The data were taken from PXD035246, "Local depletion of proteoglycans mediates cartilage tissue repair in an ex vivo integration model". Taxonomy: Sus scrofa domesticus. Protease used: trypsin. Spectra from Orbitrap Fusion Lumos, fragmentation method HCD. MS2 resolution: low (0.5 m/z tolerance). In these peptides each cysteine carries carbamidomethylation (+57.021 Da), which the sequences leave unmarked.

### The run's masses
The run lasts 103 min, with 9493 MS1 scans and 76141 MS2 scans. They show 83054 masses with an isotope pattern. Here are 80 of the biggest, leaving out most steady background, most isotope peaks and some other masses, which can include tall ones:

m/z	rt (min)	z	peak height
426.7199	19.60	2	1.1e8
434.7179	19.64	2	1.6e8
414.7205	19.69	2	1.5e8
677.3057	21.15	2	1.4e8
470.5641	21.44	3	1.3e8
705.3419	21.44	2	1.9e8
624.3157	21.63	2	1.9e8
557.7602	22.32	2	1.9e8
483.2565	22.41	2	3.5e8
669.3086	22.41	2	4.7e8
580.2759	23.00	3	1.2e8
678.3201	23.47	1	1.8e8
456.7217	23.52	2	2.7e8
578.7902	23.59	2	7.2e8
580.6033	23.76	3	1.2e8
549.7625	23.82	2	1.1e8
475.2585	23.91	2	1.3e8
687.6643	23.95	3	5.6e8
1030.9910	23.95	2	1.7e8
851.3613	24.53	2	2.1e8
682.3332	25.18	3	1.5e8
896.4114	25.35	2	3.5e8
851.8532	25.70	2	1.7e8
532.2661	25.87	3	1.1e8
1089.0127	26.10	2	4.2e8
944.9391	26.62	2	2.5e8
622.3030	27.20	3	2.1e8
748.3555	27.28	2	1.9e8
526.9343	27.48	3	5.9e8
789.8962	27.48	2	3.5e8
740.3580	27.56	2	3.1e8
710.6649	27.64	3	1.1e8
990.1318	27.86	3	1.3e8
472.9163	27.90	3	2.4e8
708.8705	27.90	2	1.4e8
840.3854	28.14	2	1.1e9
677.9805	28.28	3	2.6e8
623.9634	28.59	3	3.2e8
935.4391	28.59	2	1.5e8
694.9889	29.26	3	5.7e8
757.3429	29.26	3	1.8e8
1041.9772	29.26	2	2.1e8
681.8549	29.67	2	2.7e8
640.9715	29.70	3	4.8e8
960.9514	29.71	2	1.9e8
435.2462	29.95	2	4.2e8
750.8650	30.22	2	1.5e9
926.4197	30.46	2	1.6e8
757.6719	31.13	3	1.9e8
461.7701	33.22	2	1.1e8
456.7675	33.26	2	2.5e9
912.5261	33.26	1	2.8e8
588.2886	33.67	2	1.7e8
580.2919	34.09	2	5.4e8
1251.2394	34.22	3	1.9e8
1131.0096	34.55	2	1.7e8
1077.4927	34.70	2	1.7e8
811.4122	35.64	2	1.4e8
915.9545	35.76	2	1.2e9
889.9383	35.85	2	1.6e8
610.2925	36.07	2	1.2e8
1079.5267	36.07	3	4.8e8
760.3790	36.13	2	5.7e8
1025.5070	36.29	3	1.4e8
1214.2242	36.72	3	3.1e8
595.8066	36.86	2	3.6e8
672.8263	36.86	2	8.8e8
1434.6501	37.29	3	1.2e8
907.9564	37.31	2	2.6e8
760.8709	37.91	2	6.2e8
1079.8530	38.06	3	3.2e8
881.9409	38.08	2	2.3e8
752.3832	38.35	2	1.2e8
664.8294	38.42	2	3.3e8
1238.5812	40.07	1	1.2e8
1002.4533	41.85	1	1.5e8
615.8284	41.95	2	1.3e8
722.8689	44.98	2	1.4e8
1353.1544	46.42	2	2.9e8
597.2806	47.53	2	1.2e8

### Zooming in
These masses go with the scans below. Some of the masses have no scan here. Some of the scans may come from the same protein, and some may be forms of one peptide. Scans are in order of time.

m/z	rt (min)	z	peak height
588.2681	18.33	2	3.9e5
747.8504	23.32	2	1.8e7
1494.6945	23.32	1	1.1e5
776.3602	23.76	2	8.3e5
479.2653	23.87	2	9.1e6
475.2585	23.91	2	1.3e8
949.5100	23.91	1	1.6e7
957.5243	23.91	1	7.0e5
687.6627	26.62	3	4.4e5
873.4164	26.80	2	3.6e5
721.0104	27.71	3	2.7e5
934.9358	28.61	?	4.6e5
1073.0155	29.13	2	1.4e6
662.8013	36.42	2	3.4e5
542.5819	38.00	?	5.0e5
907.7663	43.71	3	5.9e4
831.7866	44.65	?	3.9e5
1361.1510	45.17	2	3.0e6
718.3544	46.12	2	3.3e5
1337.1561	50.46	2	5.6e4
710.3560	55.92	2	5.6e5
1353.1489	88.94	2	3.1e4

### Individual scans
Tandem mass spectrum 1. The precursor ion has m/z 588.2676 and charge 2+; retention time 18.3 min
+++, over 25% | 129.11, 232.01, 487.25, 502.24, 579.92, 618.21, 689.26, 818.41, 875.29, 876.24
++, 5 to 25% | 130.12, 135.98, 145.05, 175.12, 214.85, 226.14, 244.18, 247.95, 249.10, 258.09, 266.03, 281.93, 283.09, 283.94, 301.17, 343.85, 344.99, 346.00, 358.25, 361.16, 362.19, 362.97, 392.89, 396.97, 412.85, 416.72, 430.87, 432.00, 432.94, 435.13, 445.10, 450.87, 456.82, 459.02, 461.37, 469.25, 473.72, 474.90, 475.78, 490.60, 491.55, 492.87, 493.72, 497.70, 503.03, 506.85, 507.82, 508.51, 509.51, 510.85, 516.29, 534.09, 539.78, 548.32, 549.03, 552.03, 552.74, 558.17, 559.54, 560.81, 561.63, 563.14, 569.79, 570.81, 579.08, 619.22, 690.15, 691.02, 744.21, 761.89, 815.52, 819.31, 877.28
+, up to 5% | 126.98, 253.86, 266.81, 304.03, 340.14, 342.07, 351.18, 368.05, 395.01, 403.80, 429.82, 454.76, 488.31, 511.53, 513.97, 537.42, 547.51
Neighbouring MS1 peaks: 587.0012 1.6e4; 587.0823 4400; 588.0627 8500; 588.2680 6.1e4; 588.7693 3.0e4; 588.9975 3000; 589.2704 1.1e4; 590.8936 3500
Fragment annotation:
- y1 +R, 175.12
- y2 +E, 304.03
- y3 +G, 361.16
- y6 +GEA, 618.21
- y7 +A, 689.26
- y8 +E, 818.41
- y9 +G, 875.29
- y10 2+ +K, 502.24
- b3 +GDK, 301.17
- b4 +G, 358.25
- b5 +E, 487.25
- b6 +A, 558.17
- b8 +GE, 744.21
- b3-H2O, 283.09
- b4-H2O, 340.14
- b5-H2O, 469.25
- a2, 145.05
- prec-H2O 2+, 579.08
- y3 13C, 362.19
- b5 13C, 488.31
- y6 13C, 619.22
- y7 13C, 690.15
- y8 13C, 819.31
- y9 13C, 876.24
Possible sequences:
1) GDKGEAGEAGER - almost certain
From: Collagen type II alpha 1 chain (COL2A1, A0A8D0WGK8)

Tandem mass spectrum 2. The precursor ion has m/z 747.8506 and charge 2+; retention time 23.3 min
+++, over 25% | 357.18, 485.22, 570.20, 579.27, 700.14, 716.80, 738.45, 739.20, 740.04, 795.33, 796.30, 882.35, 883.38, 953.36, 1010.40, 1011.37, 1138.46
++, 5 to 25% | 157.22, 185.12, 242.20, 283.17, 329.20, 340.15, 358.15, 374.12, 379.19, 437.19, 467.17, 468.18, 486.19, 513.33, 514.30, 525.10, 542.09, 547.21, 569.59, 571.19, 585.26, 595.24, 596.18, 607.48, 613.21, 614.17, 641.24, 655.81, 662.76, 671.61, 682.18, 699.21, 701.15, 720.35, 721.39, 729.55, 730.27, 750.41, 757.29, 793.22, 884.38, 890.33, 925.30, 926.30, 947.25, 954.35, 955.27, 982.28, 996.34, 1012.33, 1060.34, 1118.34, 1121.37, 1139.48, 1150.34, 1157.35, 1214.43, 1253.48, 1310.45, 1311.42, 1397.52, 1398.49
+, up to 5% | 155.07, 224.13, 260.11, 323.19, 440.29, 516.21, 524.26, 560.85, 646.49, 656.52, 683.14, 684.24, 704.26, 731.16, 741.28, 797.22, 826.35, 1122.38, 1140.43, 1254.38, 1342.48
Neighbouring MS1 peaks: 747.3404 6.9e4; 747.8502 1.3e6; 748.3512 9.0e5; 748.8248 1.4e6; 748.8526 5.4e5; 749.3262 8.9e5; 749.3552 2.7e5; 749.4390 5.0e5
Fragment annotation:
- y3 +GPR, 329.20
- y5 +PS, 513.33
- y6 +G, 570.20
- y7 +A, 641.24
- y8 +P, 738.45
- y9 +G, 795.33
- y10 +S, 882.35
- y11 +A, 953.36
- y12 +G, 1010.40
- y13 +Q, 1138.46
- y14 +D, 1253.48
- y15 +G, 1310.45
- y15 2+, 655.81
- y16 +S, 1397.52
- y16 2+, 699.21
- b2 +PS, 185.12
- b4 +GD, 357.18
- b5 +Q, 485.22
- b6 +G, 542.09
- b7 +A, 613.21
- b8 +S, 700.14
- b9 +G, 757.29
- b11 +PA, 925.30
- b12 +G, 982.28
- y8-H2O, 720.35
- y13-NH3, 1121.37
- b3-H2O, 224.13
- b5-H2O, 467.17
- b6-H2O, 524.26
- b6-NH3, 525.10
- b7-H2O, 595.24
- b8-H2O, 682.18
- a7, 585.26
- a10, 826.35
- b4 13C, 358.15
- b5 13C, 486.19
- y5 13C, 514.30
- y6 13C, 571.19
- b7 13C, 614.17
- b8 13C, 701.15
- y9 13C, 796.30
- y10 13C, 883.38
- b11 13C, 926.30
- y11 13C, 954.35
- y12 13C, 1011.37
- y13-NH3 13C, 1122.38
- y13 13C, 1139.48
- y14 13C, 1254.38
- y15 13C, 1311.42
- y16 13C, 1398.49
Possible sequences:
1) PSGDQGASGPAGPSGPR - almost certain
From: Collagen type II alpha 1 chain (COL2A1, A0A8D0WGK8)

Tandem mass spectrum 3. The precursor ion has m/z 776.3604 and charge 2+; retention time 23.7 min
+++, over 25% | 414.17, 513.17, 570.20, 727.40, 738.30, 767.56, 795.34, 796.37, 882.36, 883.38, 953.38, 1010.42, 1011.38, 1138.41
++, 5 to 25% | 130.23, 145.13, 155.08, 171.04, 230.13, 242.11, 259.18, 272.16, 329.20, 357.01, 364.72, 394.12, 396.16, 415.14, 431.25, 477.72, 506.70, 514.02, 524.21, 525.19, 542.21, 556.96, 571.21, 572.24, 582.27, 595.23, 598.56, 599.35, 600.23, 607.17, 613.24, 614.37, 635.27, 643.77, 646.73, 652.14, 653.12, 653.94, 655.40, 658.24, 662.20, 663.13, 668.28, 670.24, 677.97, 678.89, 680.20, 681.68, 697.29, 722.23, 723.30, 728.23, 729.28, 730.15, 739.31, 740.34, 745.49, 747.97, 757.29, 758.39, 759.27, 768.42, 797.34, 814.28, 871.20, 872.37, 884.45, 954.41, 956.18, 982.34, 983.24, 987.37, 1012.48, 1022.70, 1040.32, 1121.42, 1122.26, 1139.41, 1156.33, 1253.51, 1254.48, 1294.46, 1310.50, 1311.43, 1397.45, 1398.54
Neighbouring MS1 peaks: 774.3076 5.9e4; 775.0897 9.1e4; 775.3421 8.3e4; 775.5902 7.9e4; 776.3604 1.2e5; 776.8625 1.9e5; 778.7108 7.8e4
Against scan 2, the neutral mass is about 57.02 Da heavier. Shared peaks include scan 2's y9, y10, y11, y12, y13, y14, y15 and y16. Shifted by that mass: scan 2's b2 to 242.11 (b3 here), b4 to 414.17 (b5 here), b5 to 542.21 (b6 here), b6 to 599.35 (b7 here), b7 to 670.24 (b8 here).
Fragment annotation:
- y2 +PR, 272.16
- y3 +G, 329.20
- y5 +PS, 513.17
- y6 +G, 570.20
- y8 +PA, 738.30
- y9 +G, 795.34
- y10 +S, 882.36
- y11 +A, 953.38
- y12 +G, 1010.42
- y13 +Q, 1138.41
- y14 +D, 1253.51
- y15 +G, 1310.50
- y16 +S, 1397.45
- y17 2+ +P, 747.97
- b2 +GP, 155.08
- b3 +S, 242.11
- b5 +GD, 414.17
- b6 +Q, 542.21
- b7 +G, 599.35
- b8 +A, 670.24
- b9 +S, 757.29
- b10 +G, 814.28
- b12 +PA, 982.34
- y13-NH3, 1121.42
- b5-H2O, 396.16
- b6-H2O, 524.21
- b6-NH3, 525.19
- b8-H2O, 652.14
- prec-H2O 2+, 767.56
- b5 13C, 415.14
- y5 13C, 514.02
- y8 13C, 739.31
- y9 13C, 796.37
- y10 13C, 883.38
- y11 13C, 954.41
- b12 13C, 983.24
- y12 13C, 1011.38
- y13-NH3 13C, 1122.26
- y13 13C, 1139.41
- y14 13C, 1254.48
- y15 13C, 1311.43
- y16 13C, 1398.54
Possible sequences:
1) GPSGDQGASGPAGPSGPR - almost certain
From: Collagen type II alpha 1 chain (COL2A1, A0A8D0WGK8)

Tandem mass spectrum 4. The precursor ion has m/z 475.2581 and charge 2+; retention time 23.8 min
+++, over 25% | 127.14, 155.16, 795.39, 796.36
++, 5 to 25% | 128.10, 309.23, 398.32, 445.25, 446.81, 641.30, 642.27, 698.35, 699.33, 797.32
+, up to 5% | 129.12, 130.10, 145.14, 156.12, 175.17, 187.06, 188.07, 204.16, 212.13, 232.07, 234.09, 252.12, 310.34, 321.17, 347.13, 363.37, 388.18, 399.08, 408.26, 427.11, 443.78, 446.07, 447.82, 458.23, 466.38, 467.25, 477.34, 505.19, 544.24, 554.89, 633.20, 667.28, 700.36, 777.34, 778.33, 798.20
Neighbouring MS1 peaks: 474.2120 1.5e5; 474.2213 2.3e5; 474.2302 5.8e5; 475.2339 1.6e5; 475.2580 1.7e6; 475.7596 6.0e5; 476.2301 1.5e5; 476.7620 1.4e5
Fragment annotation:
- y5, 445.25
- y7 +PV, 641.30
- y7 2+, 321.17
- y8 +G, 698.35
- y9 +P, 795.39
- y9 2+, 398.32
- y10 2+ +P, 446.81
- b2 +GP, 155.16
- b3 +P, 252.12
- b4 +G, 309.23
- y9-H2O, 777.34
- a2, 127.14
- prec-H2O 2+, 466.38
- y5 13C, 446.07
- y7 13C, 642.27
- y8 13C, 699.33
- y9-H2O 13C, 778.33
- y9 13C, 796.36
Possible sequences:
1) GPPGPVGPSGK - almost certain
From: Collagen type II alpha 1 chain (COL2A1, A0A8D0WGK8)

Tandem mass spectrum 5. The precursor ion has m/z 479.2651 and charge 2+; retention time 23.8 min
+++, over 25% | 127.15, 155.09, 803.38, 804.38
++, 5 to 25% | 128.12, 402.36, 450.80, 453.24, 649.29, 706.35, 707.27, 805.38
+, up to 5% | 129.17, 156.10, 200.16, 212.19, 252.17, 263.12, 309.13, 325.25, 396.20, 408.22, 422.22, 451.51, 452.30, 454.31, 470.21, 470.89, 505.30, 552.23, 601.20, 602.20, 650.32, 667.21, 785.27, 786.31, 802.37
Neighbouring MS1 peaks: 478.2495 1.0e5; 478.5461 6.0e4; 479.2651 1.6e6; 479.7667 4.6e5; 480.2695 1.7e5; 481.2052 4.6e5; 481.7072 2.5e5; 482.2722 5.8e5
Compared with scan 4, the neutral mass is about 8.01 Da heavier. Recurring here: that scan's b3 and b4. Moved by the same mass, divided by the ion's charge: scan 4's y5 to 453.24, y7 to 649.29, y7 2+ to 325.25, y8 to 706.35, y9 to 803.38.
Fragment annotation:
- y2 +GK(+8), 212.19
- y4 +PS, 396.20
- y5 +G, 453.24
- y7 +PV, 649.29
- y7 2+, 325.25
- y8 +G, 706.35
- y9 +P, 803.38
- y9 2+, 402.36
- y10 2+ +P, 450.80
- b3 +GPP, 252.17
- b4 +G, 309.13
- b6 +PV, 505.30
- a2, 127.15
- y1 or b2, 155.09
- prec-H2O 2+, 470.21
- y5 13C, 454.31
- y7 13C, 650.32
- y8 13C, 707.27
- y9 13C, 804.38
Possible sequences:
1) GPPGPVGPSGK(+8) - almost certain
From: Collagen type II alpha 1 chain (COL2A1, A0A8D0WGK8)

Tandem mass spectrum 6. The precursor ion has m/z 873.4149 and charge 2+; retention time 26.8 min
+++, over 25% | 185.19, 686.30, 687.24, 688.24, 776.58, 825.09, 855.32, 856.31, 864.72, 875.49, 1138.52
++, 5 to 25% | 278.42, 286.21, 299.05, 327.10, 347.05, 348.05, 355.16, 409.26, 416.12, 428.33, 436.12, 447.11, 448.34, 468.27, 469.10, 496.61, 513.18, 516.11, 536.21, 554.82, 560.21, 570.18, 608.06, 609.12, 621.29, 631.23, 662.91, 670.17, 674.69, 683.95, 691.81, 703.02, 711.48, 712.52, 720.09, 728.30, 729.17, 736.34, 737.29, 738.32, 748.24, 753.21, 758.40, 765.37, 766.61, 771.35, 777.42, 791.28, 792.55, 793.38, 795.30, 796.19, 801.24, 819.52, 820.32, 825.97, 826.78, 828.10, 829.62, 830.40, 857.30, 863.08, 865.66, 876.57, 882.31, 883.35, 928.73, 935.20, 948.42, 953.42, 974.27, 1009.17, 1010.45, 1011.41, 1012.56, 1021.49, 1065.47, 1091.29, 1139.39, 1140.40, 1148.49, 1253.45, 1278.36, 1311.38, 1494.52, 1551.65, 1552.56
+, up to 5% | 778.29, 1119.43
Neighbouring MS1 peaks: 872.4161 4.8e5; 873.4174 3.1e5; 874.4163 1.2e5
Relative to scan 3, the neutral mass is about 194.11 Da heavier. Recurring here: that scan's y5, y6, y9, y10, y11, y12, y13 and y14. Moved by the same mass: that scan's b3 to 436.12 (b5 here), b5 to 608.06 (b7 here), b6 to 736.34 (b8 here).
Fragment annotation:
- y4, 416.12
- y5 +P, 513.18
- y6 +G, 570.18
- y9 +GPA, 795.30
- y10 +S, 882.31
- y11 +A, 953.42
- y12 +G, 1010.45
- y13 +Q, 1138.52
- y14 +D, 1253.45
- y17 +PSG, 1494.52
- y18 +G, 1551.65
- y18 2+, 776.58
- y19 2+ +P, 825.09
- b5, 436.12
- b7 +GD, 608.06
- b8 +Q, 736.34
- a9, 765.37
- a14, 1148.49
- prec-H2O 2+, 864.72
- b7 13C, 609.12
- y9 13C, 796.19
- y10 13C, 883.35
- y12 13C, 1011.41
- y13 13C, 1139.39
Possible sequences:
1) PPGPSGDQGASGPAGPSGPR - almost certain
From: Collagen type II alpha 1 chain (COL2A1, A0A8D0WGK8)

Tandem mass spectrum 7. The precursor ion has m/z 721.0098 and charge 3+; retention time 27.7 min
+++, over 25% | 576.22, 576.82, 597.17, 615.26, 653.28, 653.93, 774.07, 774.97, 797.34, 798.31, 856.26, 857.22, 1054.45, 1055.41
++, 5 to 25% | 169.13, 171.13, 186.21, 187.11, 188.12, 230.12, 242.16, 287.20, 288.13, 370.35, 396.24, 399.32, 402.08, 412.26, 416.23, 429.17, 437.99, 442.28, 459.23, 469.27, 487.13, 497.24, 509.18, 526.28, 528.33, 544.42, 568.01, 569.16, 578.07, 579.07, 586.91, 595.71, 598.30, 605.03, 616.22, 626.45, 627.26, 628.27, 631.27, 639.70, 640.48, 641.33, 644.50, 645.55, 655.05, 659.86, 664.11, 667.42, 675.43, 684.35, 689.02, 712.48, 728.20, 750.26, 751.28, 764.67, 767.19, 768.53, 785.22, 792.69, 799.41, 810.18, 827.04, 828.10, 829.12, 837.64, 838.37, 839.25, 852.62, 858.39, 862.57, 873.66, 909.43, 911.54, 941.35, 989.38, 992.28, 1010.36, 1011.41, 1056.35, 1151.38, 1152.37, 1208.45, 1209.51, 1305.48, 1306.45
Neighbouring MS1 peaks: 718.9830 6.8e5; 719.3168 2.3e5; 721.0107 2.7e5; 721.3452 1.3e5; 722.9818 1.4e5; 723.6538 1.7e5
Fragment annotation:
- y4, 402.08
- y5 +G, 459.23
- y5 2+, 230.12
- y7 +PA, 627.26
- y8 +G, 684.35
- y9 +P(ox), 797.34
- y9 2+, 399.32
- y11 +GS, 941.35
- y12 +P(ox), 1054.45
- y13 2+ +P, 576.22
- y14 +G, 1208.45
- y14 2+, 605.03
- y15 +P, 1305.48
- y15 2+, 653.28
- y16 2+ +A, 689.02
- y18 2+ +P(ox)G, 774.07
- y21 2+ +AGA, 873.66
- b6, 487.13
- b8 +GA, 615.26
- b9 +P(ox), 728.20
- b10 +G, 785.22
- b11 +A, 856.26
- b13 +PG, 1010.36
- b16 2+ +PP(ox)G, 639.70
- y3-H2O, 287.20
- b6-H2O, 469.27
- b8-H2O, 597.17
- b10-H2O, 767.19
- b13-H2O, 992.28
- b3 or y3-NH3, 288.13
- y20 2+ or b11-H2O, 838.37
- b8 13C, 616.22
- y9 13C, 798.31
- b13 13C, 1011.41
- y12 13C, 1055.41
- y14 13C, 1209.51
- y15 13C, 1306.45
Possible sequences:
1) GETGAAGAP(ox)GAPGPP(ox)GSP(ox)GPAGPTGK - more likely than not
From: Collagen type II alpha 1 chain (COL2A1, A0A8D0WGK8), if the peptide is right

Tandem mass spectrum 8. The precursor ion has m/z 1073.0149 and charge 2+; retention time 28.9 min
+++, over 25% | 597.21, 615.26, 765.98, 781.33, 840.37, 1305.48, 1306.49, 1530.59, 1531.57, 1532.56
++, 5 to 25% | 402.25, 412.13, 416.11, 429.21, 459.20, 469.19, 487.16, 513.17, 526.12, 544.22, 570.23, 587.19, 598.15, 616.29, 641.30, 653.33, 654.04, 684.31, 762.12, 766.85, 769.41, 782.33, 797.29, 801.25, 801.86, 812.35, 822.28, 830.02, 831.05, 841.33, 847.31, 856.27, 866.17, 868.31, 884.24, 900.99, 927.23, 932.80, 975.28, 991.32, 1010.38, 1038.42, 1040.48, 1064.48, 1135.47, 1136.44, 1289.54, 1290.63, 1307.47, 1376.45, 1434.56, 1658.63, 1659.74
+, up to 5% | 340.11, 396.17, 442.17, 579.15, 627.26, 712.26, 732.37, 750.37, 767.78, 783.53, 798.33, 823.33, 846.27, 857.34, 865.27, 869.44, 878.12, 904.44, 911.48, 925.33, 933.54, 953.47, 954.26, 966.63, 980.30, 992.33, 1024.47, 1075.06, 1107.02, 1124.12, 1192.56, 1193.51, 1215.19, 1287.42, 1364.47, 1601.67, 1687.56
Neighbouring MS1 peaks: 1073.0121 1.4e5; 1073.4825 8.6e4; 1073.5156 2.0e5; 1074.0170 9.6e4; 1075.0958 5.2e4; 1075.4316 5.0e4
Fragment annotation:
- y4, 402.25
- y5 +G, 459.20
- y7 +PA, 627.26
- y9 +PG, 781.33
- y10 +S, 868.31
- y12 +P(ox)G, 1038.42
- y13 +P, 1135.47
- y15 +P(ox)G, 1305.48
- y15 2+, 653.33
- y18 +PGA, 1530.59
- y18 2+, 765.98
- y19 +A, 1601.67
- b5, 416.11
- b6 +A, 487.16
- b7 +G, 544.22
- b8 +A, 615.26
- b9 +P, 712.26
- b10 +G, 769.41
- b11 +A, 840.37
- b12 +P(ox), 953.47
- b13 +G, 1010.38
- b17, 1364.47
- y5-NH3, 442.17
- y6-NH3, 513.17
- y21-H2O 2+, 856.27
- b6-H2O, 469.19
- b7-H2O, 526.12
- b11-H2O, 822.28
- a8, 587.19
- a11, 812.35
- b8-H2O or y14 2+, 597.21
- b8 13C, 616.29
- y9 13C, 782.33
- b11-H2O 13C, 823.33
- b11 13C, 841.33
- y10 13C, 869.44
- y13 13C, 1136.44
- y15 13C, 1306.49
- y18 13C, 1531.57
Possible sequences:
1) GETGAAGAPGAP(ox)GPP(ox)GSPGPAGPTGK - highly likely
From: Collagen type II alpha 1 chain (COL2A1, A0A8D0WGK8)

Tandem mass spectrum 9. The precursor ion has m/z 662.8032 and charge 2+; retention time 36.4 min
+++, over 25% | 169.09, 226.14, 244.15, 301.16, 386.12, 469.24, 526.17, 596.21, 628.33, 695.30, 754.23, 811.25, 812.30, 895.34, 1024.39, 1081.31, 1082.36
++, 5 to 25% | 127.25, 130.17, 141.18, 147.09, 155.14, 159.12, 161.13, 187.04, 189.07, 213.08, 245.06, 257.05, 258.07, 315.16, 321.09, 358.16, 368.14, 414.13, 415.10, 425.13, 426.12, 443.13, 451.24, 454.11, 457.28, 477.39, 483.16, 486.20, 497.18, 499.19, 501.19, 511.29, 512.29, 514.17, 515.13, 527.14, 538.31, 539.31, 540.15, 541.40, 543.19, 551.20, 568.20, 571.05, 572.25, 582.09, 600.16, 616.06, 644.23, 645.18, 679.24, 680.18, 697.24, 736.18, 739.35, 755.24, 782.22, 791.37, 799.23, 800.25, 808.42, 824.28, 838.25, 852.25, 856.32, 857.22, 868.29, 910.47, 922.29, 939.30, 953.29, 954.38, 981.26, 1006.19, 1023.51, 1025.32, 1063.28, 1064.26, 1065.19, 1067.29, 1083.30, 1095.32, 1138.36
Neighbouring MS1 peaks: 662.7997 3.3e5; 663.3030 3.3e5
Fragment annotation:
- y2 +AG, 147.09
- y3 +P, 244.15
- y4 +G, 301.16
- y6 +PA, 469.24
- y7 +G, 526.17
- y9 +PM, 754.23
- y10 +G, 811.25
- y11 +Q, 939.30
- y14 +AGA, 1138.36
- b2 +GE, 187.04
- b3 +A, 258.07
- b4 +G, 315.16
- b5 +A, 386.12
- b6 +Q, 514.17
- b9 +GPM, 799.23
- b10 +G, 856.32
- b11 +P, 953.29
- b12 +A, 1024.39
- b13 +G, 1081.31
- y3-H2O, 226.14
- y6-H2O, 451.24
- b2-H2O, 169.09
- b5-H2O, 368.14
- b6-NH3, 497.18
- b9-NH3, 782.22
- b10-H2O, 838.25
- a2, 159.12
- a5, 358.16
- a6, 486.20
- a7, 543.19
- b6 13C, 515.13
- y7 13C, 527.14
- y9 13C, 755.24
- b9 13C, 800.25
- y10 13C, 812.30
- b10 13C, 857.22
- b11 13C, 954.38
- b12 13C, 1025.32
- b13 13C, 1082.36
Possible sequences:
1) GEAGAQGPMGPAGPAG - almost certain
From: Collagen type II alpha 1 chain (COL2A1, A0A8D0WGK8)

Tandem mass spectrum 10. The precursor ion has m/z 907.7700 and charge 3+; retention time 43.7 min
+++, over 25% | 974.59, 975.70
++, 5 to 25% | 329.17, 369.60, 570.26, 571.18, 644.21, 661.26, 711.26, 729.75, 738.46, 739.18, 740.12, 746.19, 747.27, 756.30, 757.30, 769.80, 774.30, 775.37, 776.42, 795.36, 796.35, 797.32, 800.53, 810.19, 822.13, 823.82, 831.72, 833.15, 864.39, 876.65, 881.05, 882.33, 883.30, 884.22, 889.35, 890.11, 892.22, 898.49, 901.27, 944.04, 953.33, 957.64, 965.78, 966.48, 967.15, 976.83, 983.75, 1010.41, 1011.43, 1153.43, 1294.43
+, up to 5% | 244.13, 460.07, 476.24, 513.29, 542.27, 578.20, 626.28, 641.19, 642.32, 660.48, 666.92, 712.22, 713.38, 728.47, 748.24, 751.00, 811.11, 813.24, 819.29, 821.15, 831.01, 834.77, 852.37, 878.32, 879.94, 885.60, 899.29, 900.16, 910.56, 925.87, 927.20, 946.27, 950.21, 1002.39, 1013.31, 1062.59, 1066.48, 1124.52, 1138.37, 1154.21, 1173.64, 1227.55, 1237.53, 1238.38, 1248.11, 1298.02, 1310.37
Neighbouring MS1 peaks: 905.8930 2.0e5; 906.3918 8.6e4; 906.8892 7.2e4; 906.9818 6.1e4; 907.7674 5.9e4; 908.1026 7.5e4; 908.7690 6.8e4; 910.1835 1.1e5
Fragment annotation: no assignments
Possible sequences: no reliable match

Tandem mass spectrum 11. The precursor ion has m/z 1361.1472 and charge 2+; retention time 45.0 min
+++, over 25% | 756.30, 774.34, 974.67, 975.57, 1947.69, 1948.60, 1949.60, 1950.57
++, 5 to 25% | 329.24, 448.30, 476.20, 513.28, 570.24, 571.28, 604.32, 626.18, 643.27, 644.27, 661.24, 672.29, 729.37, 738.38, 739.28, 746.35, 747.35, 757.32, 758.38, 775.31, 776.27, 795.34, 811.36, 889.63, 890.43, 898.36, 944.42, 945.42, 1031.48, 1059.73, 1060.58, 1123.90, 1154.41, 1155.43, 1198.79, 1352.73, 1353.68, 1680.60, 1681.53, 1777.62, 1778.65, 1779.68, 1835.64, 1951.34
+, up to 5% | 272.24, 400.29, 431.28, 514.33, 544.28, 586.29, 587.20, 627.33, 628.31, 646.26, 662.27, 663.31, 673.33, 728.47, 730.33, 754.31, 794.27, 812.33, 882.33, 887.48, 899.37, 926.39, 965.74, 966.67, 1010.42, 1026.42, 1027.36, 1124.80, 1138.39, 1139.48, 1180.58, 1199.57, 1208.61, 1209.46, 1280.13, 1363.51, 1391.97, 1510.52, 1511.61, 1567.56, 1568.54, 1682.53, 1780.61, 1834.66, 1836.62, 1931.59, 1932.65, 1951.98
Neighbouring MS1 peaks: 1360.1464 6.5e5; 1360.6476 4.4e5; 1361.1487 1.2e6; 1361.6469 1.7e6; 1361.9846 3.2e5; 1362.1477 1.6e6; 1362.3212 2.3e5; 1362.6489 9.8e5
Against scan 3, the neutral mass is about 1169.57 Da heavier. Shared peaks include scan 3's y2, y3, y5 and y6.
Fragment annotation:
- y2 +PR, 272.24
- y3 +G, 329.24
- y5 +PS, 513.28
- y6 +G, 570.24
- y8 +P(ox)A, 754.31
- y9 +G, 811.36
- y10 +S, 898.36
- y12 +GA, 1026.42
- y17, 1510.52
- y19 +P(ox)G, 1680.60
- y20 +P, 1777.62
- y20 2+, 889.63
- y21 +G, 1834.66
- y22 +P(ox), 1947.69
- y22 2+, 974.67
- y23 2+ +L, 1031.48
- y24 2+ +G, 1059.73
- y25 2+ +Q, 1123.90
- y27 2+ +GL, 1208.61
- b5, 476.20
- b6 +Q, 604.32
- b7 +G, 661.24
- b8 +L, 774.34
- b9 +P(ox), 887.48
- b10 +G, 944.42
- y9-NH3, 794.27
- b6-H2O, 586.29
- b6-NH3, 587.20
- b7-H2O, 643.27
- b7-NH3, 644.27
- b8-H2O, 756.30
- b10-H2O, 926.39
- a8, 746.35
- y5 13C, 514.33
- y6 13C, 571.28
- b7 13C, 662.27
- b8 13C, 775.31
- y9 13C, 812.33
- y10 13C, 899.37
- y17 13C, 1511.61
- y19 13C, 1681.53
Possible sequences:
1) GFTGLQGLP(ox)GPP(ox)GPSGDQGASGP(ox)AGPSGPR - about even
2) GFTGLQGLP(ox)GPP(ox)GP(ox)SGDQGASGPAGPSGPR - less likely
3) GFTGLQGLP(ox)GPPGP(ox)SGDQGASGP(ox)AGPSGPR - less likely
Too few site-determining ions to place the modification firmly.
From: Collagen type II alpha 1 chain (COL2A1, A0A8D0WGK8), if the peptide is right

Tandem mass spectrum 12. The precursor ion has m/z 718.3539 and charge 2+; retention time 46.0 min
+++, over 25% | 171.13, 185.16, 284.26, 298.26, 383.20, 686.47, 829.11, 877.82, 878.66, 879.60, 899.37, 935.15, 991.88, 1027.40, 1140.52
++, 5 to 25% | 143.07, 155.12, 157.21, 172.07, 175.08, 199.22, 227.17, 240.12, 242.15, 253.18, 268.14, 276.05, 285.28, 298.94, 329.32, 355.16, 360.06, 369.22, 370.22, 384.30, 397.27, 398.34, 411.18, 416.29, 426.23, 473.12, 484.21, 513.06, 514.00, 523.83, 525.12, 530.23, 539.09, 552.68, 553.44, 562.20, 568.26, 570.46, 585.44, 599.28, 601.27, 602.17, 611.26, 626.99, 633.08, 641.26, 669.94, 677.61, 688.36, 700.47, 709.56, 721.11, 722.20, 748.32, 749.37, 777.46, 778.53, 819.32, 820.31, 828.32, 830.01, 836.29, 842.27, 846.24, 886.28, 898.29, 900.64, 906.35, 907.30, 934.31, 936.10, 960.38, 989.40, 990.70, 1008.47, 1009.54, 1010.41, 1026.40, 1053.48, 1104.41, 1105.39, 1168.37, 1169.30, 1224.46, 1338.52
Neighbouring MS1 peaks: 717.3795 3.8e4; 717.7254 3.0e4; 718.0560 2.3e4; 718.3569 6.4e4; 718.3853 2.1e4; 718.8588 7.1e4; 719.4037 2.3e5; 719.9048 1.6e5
Fragment annotation:
- y1 +R, 175.08
- y3 +GQ, 360.06
- y4 +L, 473.12
- y6 +AG, 601.27
- y7 +F, 748.32
- y8 +A, 819.32
- y10 +M(ox)S, 1053.48
- y11 +D, 1168.37
- y12 2+ +I, 641.26
- y13 +G, 1338.52
- y13 2+, 669.94
- b2 +PG, 155.12
- b3 +I, 268.14
- b4 +D, 383.20
- b7 +M(ox)SA, 688.36
- b6-H2O, 599.28
- a3, 240.12
- a4, 355.16
- y5 or b5, 530.23
- b9 or y9, 906.35
- prec-H2O 2+, 709.56
- b4 13C, 384.30
- y6 13C, 602.17
- y7 13C, 749.37
Possible sequences:
1) PGIDM(ox)SAFAGLGQR - highly likely
From: Collagen type II alpha 1 chain (COL2A1, A0A8D0WGK8)

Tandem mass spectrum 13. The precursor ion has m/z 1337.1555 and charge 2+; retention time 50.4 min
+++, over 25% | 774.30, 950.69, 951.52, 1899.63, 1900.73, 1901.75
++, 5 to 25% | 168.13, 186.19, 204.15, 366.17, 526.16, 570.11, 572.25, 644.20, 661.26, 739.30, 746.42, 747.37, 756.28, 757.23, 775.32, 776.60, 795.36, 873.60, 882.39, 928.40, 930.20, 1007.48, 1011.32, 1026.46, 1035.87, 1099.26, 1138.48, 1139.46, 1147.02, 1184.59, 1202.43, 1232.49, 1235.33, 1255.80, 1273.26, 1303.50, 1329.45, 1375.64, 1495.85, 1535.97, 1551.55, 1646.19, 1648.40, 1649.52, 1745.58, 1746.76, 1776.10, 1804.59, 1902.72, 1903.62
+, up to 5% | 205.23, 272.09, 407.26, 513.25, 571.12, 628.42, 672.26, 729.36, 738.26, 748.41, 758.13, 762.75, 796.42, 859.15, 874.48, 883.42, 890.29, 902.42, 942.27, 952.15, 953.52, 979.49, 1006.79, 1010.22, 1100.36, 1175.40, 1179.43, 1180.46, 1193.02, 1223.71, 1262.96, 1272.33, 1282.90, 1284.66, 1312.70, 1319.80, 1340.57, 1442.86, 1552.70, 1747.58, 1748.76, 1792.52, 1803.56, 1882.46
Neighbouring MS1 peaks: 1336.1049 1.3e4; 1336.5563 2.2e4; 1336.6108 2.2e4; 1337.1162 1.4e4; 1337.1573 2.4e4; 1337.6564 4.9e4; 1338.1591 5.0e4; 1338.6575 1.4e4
Against scan 6, the neutral mass is about 927.48 Da heavier. Shared peaks include scan 6's y5, y6, y9, y10, y11, y13, y18 and y18 2+.
Fragment annotation:
- y2 +PR, 272.09
- y5 +PSG, 513.25
- y6 +G, 570.11
- y8 +PA, 738.26
- y9 +G, 795.36
- y10 +S, 882.39
- y11 +A, 953.52
- y13 +QG, 1138.48
- y18, 1551.55
- y18 2+, 776.60
- y20 +PP, 1745.58
- y20 2+, 873.60
- y22 +PG, 1899.63
- y22 2+, 950.69
- y27 2+, 1184.59
- b7, 661.26
- b8 +L, 774.30
- b10 +PG, 928.40
- b13 +PPG, 1179.43
- b7-NH3, 644.20
- b8-H2O, 756.28
- b11-H2O, 1007.48
- a8, 746.42
- b8 13C, 775.32
- y10 13C, 883.42
- y13 13C, 1139.46
- y18 13C, 1552.70
- y20 13C, 1746.76
Possible sequences:
1) GFTGLQGLPGPPGPSGDQGASGPAGPSGPR - almost certain
From: Collagen type II alpha 1 chain (COL2A1, A0A8D0WGK8)

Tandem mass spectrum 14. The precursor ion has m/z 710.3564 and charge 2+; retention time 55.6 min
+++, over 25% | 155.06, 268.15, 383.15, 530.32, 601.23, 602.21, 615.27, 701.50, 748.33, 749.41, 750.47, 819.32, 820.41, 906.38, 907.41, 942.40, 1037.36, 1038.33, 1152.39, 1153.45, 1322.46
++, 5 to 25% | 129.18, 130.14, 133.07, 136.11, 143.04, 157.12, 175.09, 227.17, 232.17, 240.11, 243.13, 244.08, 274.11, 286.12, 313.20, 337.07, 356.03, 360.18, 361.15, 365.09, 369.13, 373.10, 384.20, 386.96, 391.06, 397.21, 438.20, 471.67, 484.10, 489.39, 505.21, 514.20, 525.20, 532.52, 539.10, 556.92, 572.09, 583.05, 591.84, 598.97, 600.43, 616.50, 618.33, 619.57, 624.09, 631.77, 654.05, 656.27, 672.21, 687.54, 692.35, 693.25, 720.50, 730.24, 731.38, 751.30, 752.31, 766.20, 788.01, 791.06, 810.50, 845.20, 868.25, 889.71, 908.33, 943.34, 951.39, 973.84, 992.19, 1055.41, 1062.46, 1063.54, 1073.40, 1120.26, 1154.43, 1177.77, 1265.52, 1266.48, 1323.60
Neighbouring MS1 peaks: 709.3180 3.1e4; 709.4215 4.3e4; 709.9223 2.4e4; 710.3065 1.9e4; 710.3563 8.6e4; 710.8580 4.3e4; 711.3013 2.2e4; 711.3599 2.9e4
Compared with scan 12, the neutral mass is about 15.99 Da lighter. The peaks in common include scan 12's b2, b3, b4, y1, y3 and y7. Shifted by that mass: that scan's b7 to 672.21, y10 to 1037.36, y11 to 1152.39, y13 to 1322.46.
Fragment annotation:
- y1 +R, 175.09
- y3 +GQ, 360.18
- y5 +GL, 530.32
- y7 +FA, 748.33
- y9 +SA, 906.38
- y10 +M, 1037.36
- y11 +D, 1152.39
- y12 +I, 1265.52
- y13 +G, 1322.46
- b2 +PG, 155.06
- b3 +I, 268.15
- b4 +D, 383.15
- b5 +M, 514.20
- b7 +SA, 672.21
- y1-H2O, 157.12
- y2-NH3, 286.12
- b4-H2O, 365.09
- a3, 240.11
- y6 or b6, 601.23
- y8 or b8, 819.32
- prec-H2O 2+, 701.50
- b4 13C, 384.20
- y9 13C, 907.41
- y10 13C, 1038.33
- y11 13C, 1153.45
- y12 13C, 1266.48
- y13 13C, 1323.60
Possible sequences:
1) PGIDMSAFAGLGQR - almost certain
From: Collagen type II alpha 1 chain (COL2A1, A0A8D0WGK8)

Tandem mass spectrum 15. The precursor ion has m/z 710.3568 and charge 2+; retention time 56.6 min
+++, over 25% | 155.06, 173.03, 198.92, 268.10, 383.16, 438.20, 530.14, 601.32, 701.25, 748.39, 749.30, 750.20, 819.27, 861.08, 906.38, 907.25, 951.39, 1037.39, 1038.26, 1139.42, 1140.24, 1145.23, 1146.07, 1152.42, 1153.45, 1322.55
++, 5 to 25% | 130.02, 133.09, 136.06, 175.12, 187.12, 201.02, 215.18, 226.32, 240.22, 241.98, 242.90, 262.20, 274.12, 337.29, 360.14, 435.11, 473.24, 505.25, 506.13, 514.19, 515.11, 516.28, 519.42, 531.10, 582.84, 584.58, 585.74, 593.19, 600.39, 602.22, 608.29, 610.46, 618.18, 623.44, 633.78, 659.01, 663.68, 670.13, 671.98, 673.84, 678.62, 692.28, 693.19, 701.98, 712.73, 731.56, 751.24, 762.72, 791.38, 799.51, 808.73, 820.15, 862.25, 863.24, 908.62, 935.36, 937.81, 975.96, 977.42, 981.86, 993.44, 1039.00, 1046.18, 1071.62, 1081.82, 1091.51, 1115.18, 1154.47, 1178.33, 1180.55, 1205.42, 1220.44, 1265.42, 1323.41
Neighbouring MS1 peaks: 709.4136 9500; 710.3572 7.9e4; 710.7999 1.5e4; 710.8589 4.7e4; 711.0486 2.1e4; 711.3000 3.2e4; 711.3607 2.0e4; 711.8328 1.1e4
Same precursor as scan 14. Shared peaks include scan 14's y3, y5, y7, y9, y10, y11, y12 and y13.
Fragment annotation:
- y1 +R, 175.12
- y3 +GQ, 360.14
- y4 +L, 473.24
- y5 +G, 530.14
- y7 +FA, 748.39
- y9 +SA, 906.38
- y10 +M, 1037.39
- y10 2+, 519.42
- y11 +D, 1152.42
- y12 +I, 1265.42
- y13 +G, 1322.55
- b2 +PG, 155.06
- b3 +I, 268.10
- b4 +D, 383.16
- b5 +M, 514.19
- a3, 240.22
- y6 or b6, 601.32
- y8 or b8, 819.27
- prec-H2O 2+, 701.25
- y5 13C, 531.10
- y9 13C, 907.25
- y10 13C, 1038.26
- y13 13C, 1323.41
Possible sequences:
1) PGIDMSAFAGLGQR - almost certain
From: Collagen type II alpha 1 chain (COL2A1, A0A8D0WGK8)

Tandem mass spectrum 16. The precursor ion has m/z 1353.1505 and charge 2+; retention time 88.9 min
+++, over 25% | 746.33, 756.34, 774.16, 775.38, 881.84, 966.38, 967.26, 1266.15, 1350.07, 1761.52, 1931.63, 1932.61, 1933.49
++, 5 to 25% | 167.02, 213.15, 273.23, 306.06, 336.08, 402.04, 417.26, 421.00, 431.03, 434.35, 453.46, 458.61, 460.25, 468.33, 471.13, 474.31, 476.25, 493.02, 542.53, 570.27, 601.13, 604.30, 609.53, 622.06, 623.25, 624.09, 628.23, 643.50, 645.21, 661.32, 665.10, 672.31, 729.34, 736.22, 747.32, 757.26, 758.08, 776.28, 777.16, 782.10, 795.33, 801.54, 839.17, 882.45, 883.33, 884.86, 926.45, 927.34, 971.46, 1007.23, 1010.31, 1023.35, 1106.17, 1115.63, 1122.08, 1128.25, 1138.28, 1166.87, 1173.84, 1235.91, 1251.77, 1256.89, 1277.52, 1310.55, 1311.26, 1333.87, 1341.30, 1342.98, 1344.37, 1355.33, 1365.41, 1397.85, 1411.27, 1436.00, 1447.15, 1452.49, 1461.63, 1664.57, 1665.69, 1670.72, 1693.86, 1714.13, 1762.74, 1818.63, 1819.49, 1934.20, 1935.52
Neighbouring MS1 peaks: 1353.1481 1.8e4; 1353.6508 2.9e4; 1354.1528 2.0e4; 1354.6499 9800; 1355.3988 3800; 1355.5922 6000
Against scan 13, the neutral mass is about 31.99 Da heavier. Shared peaks include scan 13's b7, b8, y6, y9, y10 and y13. Shifted by that mass, divided by the ion's charge: that scan's y22 to 1931.63, y22 2+ to 966.38.
Fragment annotation:
- y6, 570.27
- y9 +GPA, 795.33
- y10 +S, 882.45
- y12 +GA, 1010.31
- y13 +Q, 1138.28
- y15 +GD, 1310.55
- y19, 1664.57
- y20 +P, 1761.52
- y21 +G, 1818.63
- y22 +P(ox), 1931.63
- y22 2+, 966.38
- y25 2+ +QGL, 1115.63
- b3 +GFT, 306.06
- b5 +GL, 476.25
- b6 +Q, 604.30
- b7 +G, 661.32
- b8 +L, 774.16
- b16, 1452.49
- y7-H2O, 623.25
- y7-NH3, 624.09
- b8-H2O, 756.34
- b10-H2O, 926.45
- b10-NH3, 927.34
- b11-H2O, 1023.35
- a8, 746.33
- y19 13C, 1665.69
- y21 13C, 1819.49
- y22 13C, 1932.61
Possible sequences:
1) GFTGLQGLP(ox)GPP(ox)GPSGDQGASGPAGPSGPR - more likely than not
From: Collagen type II alpha 1 chain (COL2A1, A0A8D0WGK8), if the peptide is right

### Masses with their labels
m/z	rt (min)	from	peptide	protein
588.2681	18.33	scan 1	GDKGEAGEAGER	COL2A1
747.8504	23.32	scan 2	PSGDQGASGPAGPSGPR	COL2A1
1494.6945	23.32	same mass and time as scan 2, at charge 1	PSGDQGASGPAGPSGPR	COL2A1
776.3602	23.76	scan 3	GPSGDQGASGPAGPSGPR	COL2A1
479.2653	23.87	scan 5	GPPGPVGPSGK(+8)	COL2A1
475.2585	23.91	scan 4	GPPGPVGPSGK	COL2A1
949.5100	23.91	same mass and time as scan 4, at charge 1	GPPGPVGPSGK	COL2A1
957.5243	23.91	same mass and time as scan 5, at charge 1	GPPGPVGPSGK(+8)	COL2A1
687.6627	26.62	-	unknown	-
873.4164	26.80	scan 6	PPGPSGDQGASGPAGPSGPR	COL2A1
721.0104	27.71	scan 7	GETGAAGAP(ox)GAPGPP(ox)GSP(ox)GPAGPTGK (uncertain)	COL2A1, if the peptide is right
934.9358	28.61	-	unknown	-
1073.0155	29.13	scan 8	GETGAAGAPGAP(ox)GPP(ox)GSPGPAGPTGK	COL2A1
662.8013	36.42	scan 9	GEAGAQGPMGPAGPAG	COL2A1
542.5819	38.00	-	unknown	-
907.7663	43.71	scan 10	unknown	-
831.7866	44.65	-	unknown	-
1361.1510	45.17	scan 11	GFTGLQGLP(ox)GPP(ox)GPSGDQGASGP(ox)AGPSGPR (uncertain)	COL2A1, if the peptide is right
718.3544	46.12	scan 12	PGIDM(ox)SAFAGLGQR	COL2A1
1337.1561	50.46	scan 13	GFTGLQGLPGPPGPSGDQGASGPAGPSGPR	COL2A1
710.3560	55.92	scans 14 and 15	PGIDMSAFAGLGQR	COL2A1
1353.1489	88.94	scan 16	GFTGLQGLP(ox)GPP(ox)GPSGDQGASGPAGPSGPR (uncertain)	COL2A1, if the peptide is right

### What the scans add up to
- Scans 1, 2, 3, 4, 5, 6, 8, 9, 12, 13, 14 and 15: 9 peptides of Collagen type II alpha 1 chain (COL2A1, A0A8D0WGK8). These scans cover residues 1059-1084, 1089-1104, 1116-1127, 1134-1174 and 1216-1229 of its 1487 residues. Scans 7, 11 and 16 may belong here too.